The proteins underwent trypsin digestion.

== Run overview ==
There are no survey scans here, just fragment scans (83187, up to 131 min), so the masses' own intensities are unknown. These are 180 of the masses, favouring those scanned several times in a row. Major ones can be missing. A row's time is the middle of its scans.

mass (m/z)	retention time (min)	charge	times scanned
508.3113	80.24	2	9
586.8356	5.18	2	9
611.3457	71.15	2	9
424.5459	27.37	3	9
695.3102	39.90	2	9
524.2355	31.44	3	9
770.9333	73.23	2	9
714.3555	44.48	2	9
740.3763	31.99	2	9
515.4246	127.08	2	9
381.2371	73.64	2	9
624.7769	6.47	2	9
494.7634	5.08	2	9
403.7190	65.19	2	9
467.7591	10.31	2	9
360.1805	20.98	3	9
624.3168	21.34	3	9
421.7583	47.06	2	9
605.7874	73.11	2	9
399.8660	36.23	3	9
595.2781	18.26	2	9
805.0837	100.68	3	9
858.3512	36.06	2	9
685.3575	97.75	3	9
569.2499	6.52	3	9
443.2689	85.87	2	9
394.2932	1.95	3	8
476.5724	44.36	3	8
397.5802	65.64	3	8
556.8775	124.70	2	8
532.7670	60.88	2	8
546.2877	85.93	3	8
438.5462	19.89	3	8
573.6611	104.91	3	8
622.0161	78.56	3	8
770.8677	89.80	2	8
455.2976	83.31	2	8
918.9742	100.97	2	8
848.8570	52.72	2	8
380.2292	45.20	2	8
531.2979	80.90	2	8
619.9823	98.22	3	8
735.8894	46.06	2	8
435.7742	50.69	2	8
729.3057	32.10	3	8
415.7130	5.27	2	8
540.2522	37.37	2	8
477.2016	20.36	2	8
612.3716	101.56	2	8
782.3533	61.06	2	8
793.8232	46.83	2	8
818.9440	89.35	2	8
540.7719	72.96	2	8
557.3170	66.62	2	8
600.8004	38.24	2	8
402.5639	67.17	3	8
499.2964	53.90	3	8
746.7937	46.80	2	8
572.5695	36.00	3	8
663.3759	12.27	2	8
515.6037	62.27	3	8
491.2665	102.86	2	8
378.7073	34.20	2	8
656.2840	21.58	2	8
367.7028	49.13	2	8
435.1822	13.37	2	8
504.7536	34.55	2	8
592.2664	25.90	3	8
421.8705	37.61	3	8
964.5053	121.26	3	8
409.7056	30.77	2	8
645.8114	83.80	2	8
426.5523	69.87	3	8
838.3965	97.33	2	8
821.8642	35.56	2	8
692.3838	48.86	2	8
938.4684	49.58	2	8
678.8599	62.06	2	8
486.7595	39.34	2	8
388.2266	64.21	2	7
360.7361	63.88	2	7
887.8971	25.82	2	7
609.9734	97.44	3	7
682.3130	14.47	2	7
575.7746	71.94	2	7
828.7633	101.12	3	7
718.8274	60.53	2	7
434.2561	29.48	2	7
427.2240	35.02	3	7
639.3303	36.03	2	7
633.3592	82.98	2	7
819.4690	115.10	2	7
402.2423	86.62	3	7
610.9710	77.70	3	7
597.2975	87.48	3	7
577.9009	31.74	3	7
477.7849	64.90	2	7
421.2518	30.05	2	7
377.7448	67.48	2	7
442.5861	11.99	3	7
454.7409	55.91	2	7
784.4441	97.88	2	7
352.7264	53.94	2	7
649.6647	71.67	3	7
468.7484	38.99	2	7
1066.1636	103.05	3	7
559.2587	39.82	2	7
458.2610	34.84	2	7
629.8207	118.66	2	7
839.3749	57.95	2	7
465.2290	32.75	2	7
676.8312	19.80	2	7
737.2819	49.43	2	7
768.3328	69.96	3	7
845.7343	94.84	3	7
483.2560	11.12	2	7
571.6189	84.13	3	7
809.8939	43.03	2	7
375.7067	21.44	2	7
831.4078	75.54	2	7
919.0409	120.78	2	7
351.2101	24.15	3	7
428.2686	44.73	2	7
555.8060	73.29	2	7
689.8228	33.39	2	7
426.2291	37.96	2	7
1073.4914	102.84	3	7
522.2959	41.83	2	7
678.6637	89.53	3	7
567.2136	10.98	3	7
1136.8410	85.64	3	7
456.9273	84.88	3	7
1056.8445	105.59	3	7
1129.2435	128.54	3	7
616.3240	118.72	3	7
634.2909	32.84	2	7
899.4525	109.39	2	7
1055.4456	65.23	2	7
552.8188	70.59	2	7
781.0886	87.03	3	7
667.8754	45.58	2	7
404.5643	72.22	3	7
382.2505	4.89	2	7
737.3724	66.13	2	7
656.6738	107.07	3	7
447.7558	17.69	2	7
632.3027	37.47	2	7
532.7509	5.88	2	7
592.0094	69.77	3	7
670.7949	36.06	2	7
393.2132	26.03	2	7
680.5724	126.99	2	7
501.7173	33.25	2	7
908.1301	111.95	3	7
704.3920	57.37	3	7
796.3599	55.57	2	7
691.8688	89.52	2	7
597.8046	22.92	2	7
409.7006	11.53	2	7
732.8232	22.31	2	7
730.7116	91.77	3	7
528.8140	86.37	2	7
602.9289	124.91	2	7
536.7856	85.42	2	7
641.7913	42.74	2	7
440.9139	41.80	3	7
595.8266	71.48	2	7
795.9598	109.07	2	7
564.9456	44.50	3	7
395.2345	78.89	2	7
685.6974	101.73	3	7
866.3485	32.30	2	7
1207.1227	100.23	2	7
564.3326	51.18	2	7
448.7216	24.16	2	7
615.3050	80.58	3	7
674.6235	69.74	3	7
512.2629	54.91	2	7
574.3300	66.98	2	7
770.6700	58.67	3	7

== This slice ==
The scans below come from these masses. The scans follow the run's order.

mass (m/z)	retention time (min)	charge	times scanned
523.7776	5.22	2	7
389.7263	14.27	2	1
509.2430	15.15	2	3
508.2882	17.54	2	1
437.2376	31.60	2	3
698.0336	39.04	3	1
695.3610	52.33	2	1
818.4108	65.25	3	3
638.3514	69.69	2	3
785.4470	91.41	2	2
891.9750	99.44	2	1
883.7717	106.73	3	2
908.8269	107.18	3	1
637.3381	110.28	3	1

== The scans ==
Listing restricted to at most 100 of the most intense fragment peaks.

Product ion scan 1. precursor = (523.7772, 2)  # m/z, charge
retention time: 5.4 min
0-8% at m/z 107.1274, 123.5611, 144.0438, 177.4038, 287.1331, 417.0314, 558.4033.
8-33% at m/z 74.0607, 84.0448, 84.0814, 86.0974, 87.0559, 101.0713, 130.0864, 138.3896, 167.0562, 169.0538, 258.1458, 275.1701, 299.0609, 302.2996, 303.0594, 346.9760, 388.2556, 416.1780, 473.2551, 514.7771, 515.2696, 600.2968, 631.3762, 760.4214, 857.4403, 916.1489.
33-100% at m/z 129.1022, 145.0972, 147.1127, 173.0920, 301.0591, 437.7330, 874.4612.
Fragment ions: {"a1": 74.0607, "imm. E-H2O": 84.0448, "imm. K-NH3": 84.0814, "imm. L/I": 86.0974, "imm. N": 87.0559, "imm. Q": 101.0713, "y1-H2O": 129.1022, "y1-NH3": 130.0864, "a2": 145.0972, "y1": 147.1127, "b2": 173.0920, "y2-NH3": 258.1458, "y2": 275.1701, "b3": 287.1331, "y3": 388.2556, "b4": 416.1780, "y7++": 437.7330, "y8++": 473.2551, "parent-H2O++": 514.7771, "parent-NH3++": 515.2696, "y5": 631.3762, "y6": 760.4214, "y7-NH3": 857.4403, "y7": 874.4612}
What it could be: {"TANEKDIQK": "99%"}

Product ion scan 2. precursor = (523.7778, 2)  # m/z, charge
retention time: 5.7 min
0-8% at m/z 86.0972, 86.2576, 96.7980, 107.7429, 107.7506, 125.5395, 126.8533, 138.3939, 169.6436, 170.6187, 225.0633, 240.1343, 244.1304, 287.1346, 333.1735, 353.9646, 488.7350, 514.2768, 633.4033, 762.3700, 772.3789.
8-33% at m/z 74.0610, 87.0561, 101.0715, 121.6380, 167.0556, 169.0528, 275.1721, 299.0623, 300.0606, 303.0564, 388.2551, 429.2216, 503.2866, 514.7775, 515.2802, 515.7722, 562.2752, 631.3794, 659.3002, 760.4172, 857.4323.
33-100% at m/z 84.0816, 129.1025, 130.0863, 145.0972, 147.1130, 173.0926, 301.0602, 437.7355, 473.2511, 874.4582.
Same precursor as scan 1 and at about the same time. Recurring here: scan 1's y1, y2, y3, y5, y6, y7, y7++ and y8++.
Fragment ions: {"a1": 74.0610, "imm. K-NH3": 84.0816, "imm. L/I": 86.0972, "imm. N": 87.0561, "imm. Q": 101.0715, "y1-H2O": 129.1025, "y1-NH3": 130.0863, "a2": 145.0972, "y1": 147.1130, "b2": 173.0926, "int(KD)": 244.1304, "y2": 275.1721, "b3": 287.1346, "y3": 388.2551, "y7-NH3++": 429.2216, "y7++": 437.7355, "y8++": 473.2511, "y4": 503.2866, "parent-H2O++": 514.7775, "parent-H2O++ isotope": 515.2802, "y5": 631.3794, "b6": 659.3002, "y6": 760.4172, "b7": 772.3789, "y7-NH3": 857.4323, "y7": 874.4582}
What it could be: {"TANEKDIQK": "99%"}

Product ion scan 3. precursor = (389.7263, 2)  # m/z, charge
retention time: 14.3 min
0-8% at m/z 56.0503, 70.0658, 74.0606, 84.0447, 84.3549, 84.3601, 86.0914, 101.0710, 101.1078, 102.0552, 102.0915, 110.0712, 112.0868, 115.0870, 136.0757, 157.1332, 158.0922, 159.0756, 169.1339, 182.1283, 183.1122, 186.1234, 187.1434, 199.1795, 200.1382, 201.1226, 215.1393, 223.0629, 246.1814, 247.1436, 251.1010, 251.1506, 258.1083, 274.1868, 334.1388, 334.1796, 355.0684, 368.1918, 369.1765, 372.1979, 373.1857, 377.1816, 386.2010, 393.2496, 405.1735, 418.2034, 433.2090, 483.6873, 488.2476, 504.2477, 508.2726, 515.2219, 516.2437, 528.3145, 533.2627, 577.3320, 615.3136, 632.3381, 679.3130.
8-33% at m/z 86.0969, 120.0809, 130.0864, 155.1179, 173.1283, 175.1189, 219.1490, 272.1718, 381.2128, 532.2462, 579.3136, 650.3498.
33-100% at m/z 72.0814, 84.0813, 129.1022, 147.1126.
Fragment ions: {"imm. V": 72.0814, "imm. K-NH3": 84.0813, "a1": 101.1078, "imm. F": 120.0809, "y1-H2O": 129.1022, "y1-NH3": 130.0864, "y1": 147.1126, "b2-H2O": 182.1283, "b2-NH3": 183.1122, "b2": 200.1382, "y2": 246.1814, "int(AAD)": 258.1083, "int(ADF)": 334.1388, "b4-H2O": 368.1918, "b4-NH3": 369.1765, "parent-NH3++": 381.2128, "b4": 386.2010, "y3": 393.2496, "int(AADF)": 405.1735, "int(ADFV)": 433.2090, "y4": 508.2726, "b5-NH3": 516.2437, "b5": 533.2627, "y5": 579.3136, "b6-NH3": 615.3136, "b6": 632.3381, "y6": 650.3498}
What it could be: {"KAADFVK": "99%"}

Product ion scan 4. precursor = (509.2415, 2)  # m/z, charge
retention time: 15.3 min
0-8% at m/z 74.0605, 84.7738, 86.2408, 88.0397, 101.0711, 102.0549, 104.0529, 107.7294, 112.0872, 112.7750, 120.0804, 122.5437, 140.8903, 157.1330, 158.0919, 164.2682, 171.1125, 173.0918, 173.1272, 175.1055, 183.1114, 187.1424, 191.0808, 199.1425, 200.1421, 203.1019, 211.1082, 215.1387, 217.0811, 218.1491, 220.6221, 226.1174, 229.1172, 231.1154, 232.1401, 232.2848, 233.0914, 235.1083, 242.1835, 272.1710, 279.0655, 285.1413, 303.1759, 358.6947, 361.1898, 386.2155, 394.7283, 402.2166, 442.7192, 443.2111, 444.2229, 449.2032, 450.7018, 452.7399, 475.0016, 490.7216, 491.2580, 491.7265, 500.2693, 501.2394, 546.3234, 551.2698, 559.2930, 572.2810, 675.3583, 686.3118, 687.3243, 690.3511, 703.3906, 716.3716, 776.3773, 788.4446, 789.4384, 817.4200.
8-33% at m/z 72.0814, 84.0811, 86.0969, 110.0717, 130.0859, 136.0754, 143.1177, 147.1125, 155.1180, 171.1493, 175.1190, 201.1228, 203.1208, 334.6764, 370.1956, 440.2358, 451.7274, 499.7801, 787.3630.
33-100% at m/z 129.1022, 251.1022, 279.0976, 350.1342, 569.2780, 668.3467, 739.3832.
Fragment ions: {"imm. V": 72.0814, "a1": 88.0397, "imm. Q": 101.0711, "imm. E": 102.0549, "imm. H": 110.0717, "imm. R-NH3": 112.0872, "imm. Y": 136.0754, "int(AV-CO)": 143.1177, "y1-NH3": 158.0919, "int(AV)": 171.1125, "y1": 175.1190, "int(VE-CO)": 201.1228, "int(VE-H2O)": 211.1082, "int(VE)": 229.1172, "int(YA)": 235.1083, "a2": 251.1022, "b2": 279.0976, "y4++": 285.1413, "y2": 303.1759, "y5++": 334.6764, "b3": 350.1342, "y6-H2O++": 361.1898, "y6++": 370.1956, "y3": 440.2358, "y7-H2O++": 442.7192, "y7-NH3++": 443.2111, "b4": 449.2032, "y7++": 451.7274, "y4-H2O": 551.2698, "y4": 569.2780, "y5": 668.3467, "y6": 739.3832}
What it could be: {"DYAVEHQR": "99%"}

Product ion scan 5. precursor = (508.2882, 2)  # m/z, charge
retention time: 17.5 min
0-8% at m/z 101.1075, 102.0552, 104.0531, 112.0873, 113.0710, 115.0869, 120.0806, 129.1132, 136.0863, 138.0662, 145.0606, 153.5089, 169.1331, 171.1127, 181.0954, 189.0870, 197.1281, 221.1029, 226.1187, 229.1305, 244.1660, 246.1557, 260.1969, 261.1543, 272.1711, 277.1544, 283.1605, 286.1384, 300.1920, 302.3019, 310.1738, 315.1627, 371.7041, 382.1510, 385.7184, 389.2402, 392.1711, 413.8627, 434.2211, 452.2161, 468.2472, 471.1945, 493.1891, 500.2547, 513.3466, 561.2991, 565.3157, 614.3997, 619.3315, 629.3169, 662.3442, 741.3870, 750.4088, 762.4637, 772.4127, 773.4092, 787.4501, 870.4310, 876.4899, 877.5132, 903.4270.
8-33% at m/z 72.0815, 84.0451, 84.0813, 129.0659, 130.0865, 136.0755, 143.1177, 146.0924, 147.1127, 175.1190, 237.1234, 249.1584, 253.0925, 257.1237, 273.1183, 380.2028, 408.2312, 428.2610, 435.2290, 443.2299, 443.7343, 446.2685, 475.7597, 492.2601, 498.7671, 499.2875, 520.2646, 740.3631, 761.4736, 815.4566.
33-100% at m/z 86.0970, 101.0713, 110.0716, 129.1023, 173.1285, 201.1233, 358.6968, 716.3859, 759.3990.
Fragment ions: {"imm. V": 72.0815, "imm. K-NH3": 84.0813, "imm. K": 101.1075, "imm. R-NH3": 112.0873, "imm. R": 129.1132, "a2": 173.1285, "y1": 175.1190, "b2": 201.1233, "b3": 300.1920, "y5++": 310.1738, "y6++": 358.6968, "y3": 392.1711, "y7++": 408.2312, "parent-H2O++": 499.2875, "y4": 520.2646, "y5": 619.3315, "y6": 716.3859, "y7": 815.4566}
What it could be: {"TVVPVKGC(cam)R": "80%"}

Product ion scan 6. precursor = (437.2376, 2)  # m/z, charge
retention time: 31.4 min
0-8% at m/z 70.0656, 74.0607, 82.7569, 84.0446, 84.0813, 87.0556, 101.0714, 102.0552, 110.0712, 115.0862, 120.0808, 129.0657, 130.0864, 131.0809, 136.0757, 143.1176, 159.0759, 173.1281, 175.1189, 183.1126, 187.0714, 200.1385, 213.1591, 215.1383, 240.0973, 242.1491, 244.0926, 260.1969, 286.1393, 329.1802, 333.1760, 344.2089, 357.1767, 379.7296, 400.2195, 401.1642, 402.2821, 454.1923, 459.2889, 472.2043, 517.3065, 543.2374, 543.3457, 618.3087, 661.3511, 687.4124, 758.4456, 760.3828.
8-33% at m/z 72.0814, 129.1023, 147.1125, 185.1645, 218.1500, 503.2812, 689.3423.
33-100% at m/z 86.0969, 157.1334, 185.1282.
Fragment ions: {"imm. K-NH3": 84.0813, "imm. L/I": 86.0969, "y1-H2O": 129.1023, "y1-NH3": 130.0864, "y1": 147.1125, "a2": 157.1334, "int(AD-CO)": 159.0759, "b2": 185.1282, "int(AD)": 187.0714, "y2-H2O": 200.1385, "y2": 218.1500, "int(ADG)": 244.0926, "int(DGI)": 286.1393, "y3": 333.1760, "int(ADGI)": 357.1767, "int(DGID)": 401.1642, "y5": 503.2812, "y6": 618.3087, "y7": 689.3423, "y8": 760.3828}
What it could be: {"LAADGIDAK": "95%"}

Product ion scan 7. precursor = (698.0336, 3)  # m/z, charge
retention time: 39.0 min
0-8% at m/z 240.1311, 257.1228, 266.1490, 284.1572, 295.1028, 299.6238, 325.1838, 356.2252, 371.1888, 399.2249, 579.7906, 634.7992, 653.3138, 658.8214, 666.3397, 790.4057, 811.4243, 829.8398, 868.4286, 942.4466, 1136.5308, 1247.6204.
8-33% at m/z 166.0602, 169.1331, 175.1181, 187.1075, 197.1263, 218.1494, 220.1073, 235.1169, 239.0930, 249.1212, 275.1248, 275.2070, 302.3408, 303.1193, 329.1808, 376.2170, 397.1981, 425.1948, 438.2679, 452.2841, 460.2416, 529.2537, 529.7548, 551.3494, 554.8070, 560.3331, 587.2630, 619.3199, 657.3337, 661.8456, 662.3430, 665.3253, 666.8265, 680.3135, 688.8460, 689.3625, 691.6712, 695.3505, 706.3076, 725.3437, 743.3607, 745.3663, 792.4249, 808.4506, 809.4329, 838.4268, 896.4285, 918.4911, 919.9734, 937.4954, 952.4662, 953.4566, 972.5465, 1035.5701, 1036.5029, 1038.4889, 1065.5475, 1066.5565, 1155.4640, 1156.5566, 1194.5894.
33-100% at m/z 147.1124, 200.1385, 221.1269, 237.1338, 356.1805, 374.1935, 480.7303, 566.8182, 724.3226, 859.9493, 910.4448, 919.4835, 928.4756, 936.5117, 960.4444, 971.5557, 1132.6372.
Fragment ions: {"y1": 147.1124, "int(PV-CO)": 169.1331, "int(SV)": 187.1075, "int(PV)": 197.1263, "int(HP)": 235.1169, "b2": 237.1338, "int(QQ)": 257.1228, "int(PSV-H2O)": 266.1490, "int(HH)": 275.1248, "y2": 275.2070, "int(PSV)": 284.1572, "int(PVQ)": 325.1838, "b6++": 329.1808, "b3-H2O": 356.1805, "int(QEL)": 371.1888, "b3": 374.1935, "y3": 438.2679, "y7-NH3++": 460.2416, "b9++": 480.7303, "b10++": 529.2537, "b10++ isotope": 529.7548, "y4": 551.3494, "y9++": 566.8182, "int(PSVSTD)": 587.2630, "y16+++": 619.3199, "b6": 657.3337, "y11-NH3++": 666.3397, "y6": 808.4506, "y14++": 811.4243, "y15++": 859.9493, "y7-H2O": 918.4911, "y7-NH3": 919.4835, "y16-NH3++": 919.9734, "y16++": 928.4756, "y7": 936.5117, "b9-H2O": 942.4466, "b9": 960.4444, "y8": 1035.5701, "y9": 1132.6372, "b11": 1156.5566}
What it could be: {"VHHPSVSTDPVQQELYKK": "99%"}

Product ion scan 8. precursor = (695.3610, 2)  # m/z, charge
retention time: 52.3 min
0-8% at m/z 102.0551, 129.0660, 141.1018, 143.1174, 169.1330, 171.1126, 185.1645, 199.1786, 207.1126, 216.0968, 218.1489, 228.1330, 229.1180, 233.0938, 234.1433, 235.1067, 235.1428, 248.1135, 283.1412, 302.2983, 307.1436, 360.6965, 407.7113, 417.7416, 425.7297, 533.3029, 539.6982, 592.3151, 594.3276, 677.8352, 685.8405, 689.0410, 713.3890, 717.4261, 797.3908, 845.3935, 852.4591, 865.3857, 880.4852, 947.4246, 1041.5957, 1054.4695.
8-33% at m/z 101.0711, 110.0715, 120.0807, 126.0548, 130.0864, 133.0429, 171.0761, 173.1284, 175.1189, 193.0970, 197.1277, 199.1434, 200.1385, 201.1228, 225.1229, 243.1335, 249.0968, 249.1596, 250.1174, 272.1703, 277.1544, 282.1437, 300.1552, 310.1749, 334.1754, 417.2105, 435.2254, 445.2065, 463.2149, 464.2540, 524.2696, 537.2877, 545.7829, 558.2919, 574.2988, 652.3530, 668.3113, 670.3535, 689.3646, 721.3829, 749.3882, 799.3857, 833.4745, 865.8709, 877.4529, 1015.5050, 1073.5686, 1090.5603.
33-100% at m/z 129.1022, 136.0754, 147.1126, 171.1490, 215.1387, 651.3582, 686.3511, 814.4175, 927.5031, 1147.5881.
Fragment ions: {"imm. Q": 101.0711, "a1": 102.0551, "imm. Y": 136.0754, "int(IG-CO)": 143.1174, "int(IG)": 171.1126, "y1": 175.1189, "a2": 215.1387, "b2-H2O": 225.1229, "b2": 243.1335, "int(YL-CO)": 249.1596, "int(YL)": 277.1544, "b3-H2O": 282.1437, "b3": 300.1552, "int(IGY)": 334.1754, "y6++": 407.7113, "a4": 435.2254, "b4-H2O": 445.2065, "b4": 463.2149, "y7++": 464.2540, "y8++": 545.7829, "b5-H2O": 558.2919, "y9++": 574.2988, "y4": 594.3276, "y5": 651.3582, "parent-H2O++": 686.3511, "y6-NH3": 797.3908, "y6": 814.4175, "y7": 927.5031, "y8": 1090.5603, "y9": 1147.5881}
What it could be: {"EIGYLYGQYKR": "99%"}

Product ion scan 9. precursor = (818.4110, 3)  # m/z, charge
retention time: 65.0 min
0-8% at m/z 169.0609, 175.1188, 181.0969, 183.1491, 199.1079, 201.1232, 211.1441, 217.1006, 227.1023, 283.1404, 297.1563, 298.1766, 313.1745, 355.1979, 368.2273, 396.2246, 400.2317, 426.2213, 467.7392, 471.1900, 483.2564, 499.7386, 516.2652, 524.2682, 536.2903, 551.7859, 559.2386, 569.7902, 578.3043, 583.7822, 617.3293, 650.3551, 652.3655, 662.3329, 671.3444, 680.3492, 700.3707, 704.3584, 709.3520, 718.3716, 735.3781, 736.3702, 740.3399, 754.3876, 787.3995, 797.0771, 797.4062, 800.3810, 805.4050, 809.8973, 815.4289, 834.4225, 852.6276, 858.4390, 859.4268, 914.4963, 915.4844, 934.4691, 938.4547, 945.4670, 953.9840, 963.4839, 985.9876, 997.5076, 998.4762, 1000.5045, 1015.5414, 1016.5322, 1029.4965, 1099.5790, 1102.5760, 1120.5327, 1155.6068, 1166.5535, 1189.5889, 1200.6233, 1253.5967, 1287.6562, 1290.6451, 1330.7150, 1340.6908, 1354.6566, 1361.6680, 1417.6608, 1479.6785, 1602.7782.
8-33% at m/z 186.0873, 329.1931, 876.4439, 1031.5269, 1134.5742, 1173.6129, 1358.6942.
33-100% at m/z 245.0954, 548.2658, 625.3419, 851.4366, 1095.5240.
Fragment ions: {"b2-NH3": 169.0609, "y1": 175.1188, "int(PL-CO)": 183.1491, "b2": 186.0873, "int(PE-CO)": 199.1079, "int(LS)": 201.1232, "int(PL)": 211.1441, "int(PM(ox)-CO)": 217.1006, "int(PE)": 227.1023, "int(PM(ox))": 245.0954, "b3": 283.1404, "int(PQA)": 297.1563, "int(PLS)": 298.1766, "y6++": 313.1745, "y3": 329.1931, "int(PEK)": 355.1979, "a4": 368.2273, "b4": 396.2246, "y4": 400.2317, "y8++": 426.2213, "y9-CH4SO++": 467.7392, "int(PM(ox)PE)": 471.1900, "b5": 483.2564, "y9++": 499.7386, "y10-CH4SO++": 516.2652, "int(PLSPE)": 524.2682, "y10++": 548.2658, "y11-CH4SO++": 551.7859, "y11++": 583.7822, "int(PEKYV)": 617.3293, "y6": 625.3419, "int(PLSPEK)": 652.3655, "b13-NH3++": 671.3444, "b7": 709.3520, "y7-H2O": 736.3702, "y7": 754.3876, "parent-CH4SO+++": 797.0771, "parent-CH4SO+++ isotope": 797.4062, "y15-NH3++": 800.3810, "y8": 851.4366, "y9-CH4SO": 934.4691, "y18-CH4SO++": 953.9840, "y18++": 985.9876, "y19-CH4SO++": 997.5076, "y9": 998.4762, "b9": 1000.5045, "y19++": 1029.4965, "y10-CH4SO": 1031.5269, "y10": 1095.5240, "b10": 1099.5790, "y21-CH4SO++": 1102.5760, "y21++": 1134.5742, "y11": 1166.5535, "y22-H2O++": 1189.5889, "b11": 1200.6233, "y12": 1253.5967, "b12": 1287.6562, "y13-CH4SO": 1290.6451, "b13-H2O": 1340.6908, "y13": 1354.6566, "b13": 1358.6942, "b15": 1602.7782}
What it could be: {"GQPLSPEKYVTSAPM(ox)PEPQAPGR": "99%"}

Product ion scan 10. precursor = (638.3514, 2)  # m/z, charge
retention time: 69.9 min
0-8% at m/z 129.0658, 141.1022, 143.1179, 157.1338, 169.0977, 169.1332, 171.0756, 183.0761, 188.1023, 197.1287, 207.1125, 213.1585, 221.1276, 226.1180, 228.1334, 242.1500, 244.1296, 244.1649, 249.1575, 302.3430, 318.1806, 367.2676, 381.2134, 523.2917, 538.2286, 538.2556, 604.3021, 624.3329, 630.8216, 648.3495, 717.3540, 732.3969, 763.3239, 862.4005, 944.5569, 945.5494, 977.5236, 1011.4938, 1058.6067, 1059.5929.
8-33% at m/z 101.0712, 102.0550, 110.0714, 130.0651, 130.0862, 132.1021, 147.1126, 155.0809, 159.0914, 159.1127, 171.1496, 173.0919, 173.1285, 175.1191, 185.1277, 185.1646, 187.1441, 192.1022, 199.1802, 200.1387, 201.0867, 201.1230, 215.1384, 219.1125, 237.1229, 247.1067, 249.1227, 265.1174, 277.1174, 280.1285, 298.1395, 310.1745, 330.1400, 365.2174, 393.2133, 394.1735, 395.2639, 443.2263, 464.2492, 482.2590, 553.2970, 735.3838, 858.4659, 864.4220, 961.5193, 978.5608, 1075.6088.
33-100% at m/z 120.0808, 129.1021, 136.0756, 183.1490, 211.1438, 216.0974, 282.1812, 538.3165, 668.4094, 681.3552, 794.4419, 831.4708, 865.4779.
Fragment ions: {"imm. Y": 136.0756, "y1": 175.1191, "a2": 188.1023, "b2": 216.0974, "b3": 330.1400, "b4": 443.2263, "y6": 668.4094, "y7": 831.4708, "y8": 944.5569, "y9": 1058.6067}
What it could be: {"NTNIYPLSPVR with an M+2 precursor": "40%"}

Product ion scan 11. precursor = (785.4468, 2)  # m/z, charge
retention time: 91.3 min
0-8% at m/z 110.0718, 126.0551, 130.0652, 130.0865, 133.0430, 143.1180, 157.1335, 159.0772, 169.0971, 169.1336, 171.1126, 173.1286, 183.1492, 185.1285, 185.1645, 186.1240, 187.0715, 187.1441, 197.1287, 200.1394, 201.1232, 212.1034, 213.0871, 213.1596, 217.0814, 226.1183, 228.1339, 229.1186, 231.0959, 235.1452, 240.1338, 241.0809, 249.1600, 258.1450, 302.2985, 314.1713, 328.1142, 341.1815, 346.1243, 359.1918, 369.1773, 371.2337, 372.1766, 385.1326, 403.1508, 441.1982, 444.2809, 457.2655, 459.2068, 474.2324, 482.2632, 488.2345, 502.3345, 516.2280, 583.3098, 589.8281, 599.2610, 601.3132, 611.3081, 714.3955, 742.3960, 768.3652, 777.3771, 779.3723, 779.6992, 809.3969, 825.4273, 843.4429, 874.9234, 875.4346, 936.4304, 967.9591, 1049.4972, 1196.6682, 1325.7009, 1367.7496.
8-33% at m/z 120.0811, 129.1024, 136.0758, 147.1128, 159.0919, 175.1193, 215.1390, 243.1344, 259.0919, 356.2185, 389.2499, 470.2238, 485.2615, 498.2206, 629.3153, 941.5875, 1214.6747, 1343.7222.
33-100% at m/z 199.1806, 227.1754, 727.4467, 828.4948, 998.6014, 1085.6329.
Fragment ions: {"y1-H2O": 129.1024, "y1-NH3": 130.0865, "y1": 147.1128, "a2": 215.1390, "b2": 243.1344, "b3": 356.2185, "y4": 502.3345, "b11-H2O++": 589.8281, "y6": 727.4467, "b8": 843.4429, "y9": 998.6014, "y11": 1214.6747}
What it could be: {"ELLDTVTAPQKNLK": "90%", "ELLDTVATPQKNLK": "10%"}
These differ by one swap of neighbours.

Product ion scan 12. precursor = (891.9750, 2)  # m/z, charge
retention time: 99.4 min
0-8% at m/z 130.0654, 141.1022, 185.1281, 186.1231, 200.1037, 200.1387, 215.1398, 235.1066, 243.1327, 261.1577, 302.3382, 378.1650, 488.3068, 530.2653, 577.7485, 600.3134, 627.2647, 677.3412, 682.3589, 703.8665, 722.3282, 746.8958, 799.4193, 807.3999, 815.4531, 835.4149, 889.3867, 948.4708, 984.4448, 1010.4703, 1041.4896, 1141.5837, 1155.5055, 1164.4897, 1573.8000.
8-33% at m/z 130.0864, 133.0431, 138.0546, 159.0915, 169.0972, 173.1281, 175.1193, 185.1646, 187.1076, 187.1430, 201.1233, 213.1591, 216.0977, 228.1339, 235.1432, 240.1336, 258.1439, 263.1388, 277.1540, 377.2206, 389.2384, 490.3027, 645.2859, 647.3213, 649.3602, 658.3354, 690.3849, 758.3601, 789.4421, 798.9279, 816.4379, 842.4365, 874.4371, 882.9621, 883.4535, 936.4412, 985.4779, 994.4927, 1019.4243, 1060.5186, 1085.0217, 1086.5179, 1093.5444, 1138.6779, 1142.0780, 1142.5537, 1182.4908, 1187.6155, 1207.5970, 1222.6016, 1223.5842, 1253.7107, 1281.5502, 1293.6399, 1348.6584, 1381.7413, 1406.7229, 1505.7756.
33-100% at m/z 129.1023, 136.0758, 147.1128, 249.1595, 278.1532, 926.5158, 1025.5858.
Fragment ions: {"y1-H2O": 129.1023, "y1-NH3": 130.0864, "y1": 147.1128, "b2-H2O": 169.0972, "b2": 187.1076, "y2": 278.1532, "y3": 377.2206, "y4": 490.3027, "b5": 530.2653, "b6-H2O": 627.2647, "b6": 645.2859, "b12++": 647.3213, "y6": 690.3849, "b13++": 703.8665, "y13-NH3++": 746.8958, "b7": 758.3601, "y7": 789.4421, "y14++": 798.9279, "y15++": 842.4365, "parent-H2O++": 882.9621, "parent-NH3++": 883.4535, "y8": 926.5158, "b9": 994.4927, "y9": 1025.5858, "b10": 1093.5444, "y10": 1138.6779, "y11": 1253.7107, "b12": 1293.6399, "y12": 1381.7413, "b13": 1406.7229, "b14": 1505.7756}
What it could be: {"VSSQQDIVHVAELVMK": "99%"}

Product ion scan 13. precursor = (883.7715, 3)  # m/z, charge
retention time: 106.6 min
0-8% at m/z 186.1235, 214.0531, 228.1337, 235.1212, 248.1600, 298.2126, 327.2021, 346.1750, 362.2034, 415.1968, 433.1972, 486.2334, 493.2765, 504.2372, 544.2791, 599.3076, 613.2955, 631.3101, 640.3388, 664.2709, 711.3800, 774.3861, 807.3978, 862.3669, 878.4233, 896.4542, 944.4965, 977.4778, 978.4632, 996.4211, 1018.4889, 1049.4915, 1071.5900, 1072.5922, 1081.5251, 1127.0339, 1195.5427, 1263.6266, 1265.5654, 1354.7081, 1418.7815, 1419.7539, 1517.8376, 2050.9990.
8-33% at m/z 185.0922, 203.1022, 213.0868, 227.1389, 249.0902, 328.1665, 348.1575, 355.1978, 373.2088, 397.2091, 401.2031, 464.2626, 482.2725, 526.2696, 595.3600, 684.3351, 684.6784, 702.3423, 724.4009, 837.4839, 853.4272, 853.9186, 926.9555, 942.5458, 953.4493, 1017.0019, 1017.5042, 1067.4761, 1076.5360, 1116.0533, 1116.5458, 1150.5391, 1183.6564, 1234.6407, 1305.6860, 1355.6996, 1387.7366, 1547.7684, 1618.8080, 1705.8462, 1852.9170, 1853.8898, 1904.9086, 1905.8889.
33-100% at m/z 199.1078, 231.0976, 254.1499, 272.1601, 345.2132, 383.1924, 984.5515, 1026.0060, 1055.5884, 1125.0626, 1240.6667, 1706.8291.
Fragment ions: {"int(PT)": 199.1078, "int(TE-CO)": 203.1022, "int(TE-H2O)": 213.0868, "int(TE)": 231.0976, "int(HP)": 235.1212, "y2": 248.1600, "b3-H2O": 254.1499, "b3": 272.1601, "y3-H2O": 327.2021, "int(PTF-H2O)": 328.1665, "y3": 345.2132, "int(PTF)": 346.1750, "a4": 373.2088, "b4-H2O": 383.1924, "int(PTPT)": 397.2091, "b4": 401.2031, "y4-H2O": 464.2626, "y4": 482.2725, "int(LELH)": 493.2765, "int(PTPTF)": 544.2791, "y5": 595.3600, "b6": 599.3076, "int(PTPTFS)": 631.3101, "y6": 724.4009, "y13++": 774.3861, "y7": 837.4839, "y15++": 853.4272, "y16++": 926.9555, "y17++": 977.4778, "y8": 984.5515, "y18-H2O++": 1017.0019, "y18-NH3++": 1017.5042, "y18++": 1026.0060, "y9": 1055.5884, "y19++": 1076.5360, "y20-H2O++": 1116.0533, "y20-NH3++": 1116.5458, "y20++": 1125.0626, "y10": 1183.6564, "y11": 1240.6667, "y12": 1387.7366, "y13": 1547.7684, "y14": 1618.8080, "y15": 1705.8462, "y16": 1852.9170, "y18": 2050.9990}
What it could be: {"GITEPTPTFSAC(cam)FGQAFLELHPTK": "99%"}

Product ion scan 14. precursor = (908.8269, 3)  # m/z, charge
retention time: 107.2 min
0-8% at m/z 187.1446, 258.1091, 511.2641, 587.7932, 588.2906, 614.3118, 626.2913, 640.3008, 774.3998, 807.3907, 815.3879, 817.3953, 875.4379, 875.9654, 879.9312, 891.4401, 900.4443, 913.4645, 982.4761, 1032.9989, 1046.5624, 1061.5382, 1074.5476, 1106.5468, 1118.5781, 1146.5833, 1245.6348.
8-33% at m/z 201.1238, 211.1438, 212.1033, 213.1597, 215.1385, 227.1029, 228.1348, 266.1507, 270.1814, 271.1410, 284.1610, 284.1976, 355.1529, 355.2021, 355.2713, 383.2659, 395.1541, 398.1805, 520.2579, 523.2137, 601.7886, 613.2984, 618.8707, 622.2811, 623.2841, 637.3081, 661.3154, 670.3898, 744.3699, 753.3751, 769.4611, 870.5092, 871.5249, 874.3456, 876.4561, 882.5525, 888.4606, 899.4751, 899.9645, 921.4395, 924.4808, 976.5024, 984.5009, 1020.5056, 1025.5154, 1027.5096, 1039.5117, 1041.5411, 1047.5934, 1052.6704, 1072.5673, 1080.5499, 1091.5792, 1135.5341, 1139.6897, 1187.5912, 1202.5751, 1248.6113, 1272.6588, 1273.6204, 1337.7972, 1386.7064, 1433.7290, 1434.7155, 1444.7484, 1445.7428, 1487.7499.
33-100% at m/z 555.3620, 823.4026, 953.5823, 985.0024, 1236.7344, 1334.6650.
Fragment ions: {"int(PSV-H2O)": 266.1507, "int(PSV)": 284.1610, "int(VAI)": 284.1976, "int(VAIV)": 383.2659, "b9++": 520.2579, "y5": 555.3620, "b10++": 601.7886, "b5": 613.2984, "y12++": 618.8707, "b11++": 637.3081, "y6": 670.3898, "b13++": 744.3699, "y7": 769.4611, "y8": 882.5525, "b8": 924.4808, "y9": 953.5823, "b9": 1039.5117, "y20-NH3++": 1047.5934, "y11": 1139.6897, "b10": 1202.5751, "y12": 1236.7344, "b11": 1273.6204, "y13": 1337.7972, "b12": 1386.7064, "b13": 1487.7499}
What it could be: {"TGYKYPITDYALTPSVAIVDPVLAR with an M+1 precursor": "99%"}

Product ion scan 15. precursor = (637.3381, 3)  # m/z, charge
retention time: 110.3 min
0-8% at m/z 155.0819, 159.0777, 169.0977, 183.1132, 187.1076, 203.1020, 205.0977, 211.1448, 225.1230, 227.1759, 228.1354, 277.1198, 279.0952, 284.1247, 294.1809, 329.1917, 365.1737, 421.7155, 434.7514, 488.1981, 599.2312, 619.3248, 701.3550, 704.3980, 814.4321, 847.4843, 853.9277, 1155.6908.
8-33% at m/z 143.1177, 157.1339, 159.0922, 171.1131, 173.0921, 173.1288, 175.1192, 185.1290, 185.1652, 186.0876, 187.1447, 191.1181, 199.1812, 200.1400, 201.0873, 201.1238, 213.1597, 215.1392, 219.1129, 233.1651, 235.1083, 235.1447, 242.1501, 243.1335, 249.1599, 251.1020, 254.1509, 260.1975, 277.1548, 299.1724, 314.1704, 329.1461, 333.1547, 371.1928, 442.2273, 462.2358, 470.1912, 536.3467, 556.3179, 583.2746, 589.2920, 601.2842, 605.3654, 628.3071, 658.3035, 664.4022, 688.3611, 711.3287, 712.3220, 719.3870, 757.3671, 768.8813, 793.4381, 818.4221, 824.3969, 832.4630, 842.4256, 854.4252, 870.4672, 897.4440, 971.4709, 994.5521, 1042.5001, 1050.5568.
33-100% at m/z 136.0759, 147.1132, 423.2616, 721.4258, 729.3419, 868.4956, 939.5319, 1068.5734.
Fragment ions: {"imm. Y": 136.0759, "y1": 147.1132, "int(AT-H2O)": 155.0819, "int(AL-CO)": 157.1339, "int(AT)": 173.0921, "int(AL)": 185.1290, "int(GQ)": 186.0876, "int(AF-CO)": 191.1181, "int(EA)": 201.0873, "int(FG)": 205.0977, "int(LE-CO)": 215.1392, "int(AF)": 219.1129, "b2-NH3": 225.1230, "b2": 242.1501, "int(LE)": 243.1335, "int(IY-CO)": 249.1599, "y2": 260.1975, "int(IY)": 277.1548, "int(GQI)": 299.1724, "int(ALE)": 314.1704, "int(QEA)": 329.1461, "int(FGQ)": 333.1547, "b3": 371.1928, "y3": 423.2616, "y7++": 434.7514, "b4": 442.2273, "int(GQIY)": 462.2358, "y4": 536.3467, "b6": 658.3035, "y5": 664.4022, "y6-NH3": 704.3980, "b7-H2O": 711.3287, "b7-NH3": 712.3220, "y6": 721.4258, "b7": 729.3419, "a8": 814.4321, "b8": 842.4256, "y7": 868.4956, "y8": 939.5319, "b9": 971.4709, "b10": 1042.5001, "y9-H2O": 1050.5568, "y9": 1068.5734}
What it could be: {"LQEATDALEAFGQIYLK": "99%"}

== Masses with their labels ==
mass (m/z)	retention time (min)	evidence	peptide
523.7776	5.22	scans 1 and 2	TANEKDIQK
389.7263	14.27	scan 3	KAADFVK
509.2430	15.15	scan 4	DYAVEHQR
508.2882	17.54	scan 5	TVVPVKGC(cam)R (uncertain)
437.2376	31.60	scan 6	LAADGIDAK
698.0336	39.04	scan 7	VHHPSVSTDPVQQELYKK
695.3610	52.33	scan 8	EIGYLYGQYKR
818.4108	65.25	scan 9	GQPLSPEKYVTSAPM(ox)PEPQAPGR
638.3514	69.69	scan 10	NTNIYPLSPVR with an M+2 precursor (only a guess)
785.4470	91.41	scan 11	ELLDTVTAPQKNLK
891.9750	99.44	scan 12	VSSQQDIVHVAELVMK
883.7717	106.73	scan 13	GITEPTPTFSAC(cam)FGQAFLELHPTK
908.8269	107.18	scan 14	TGYKYPITDYALTPSVAIVDPVLAR with an M+1 precursor
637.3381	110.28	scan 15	LQEATDALEAFGQIYLK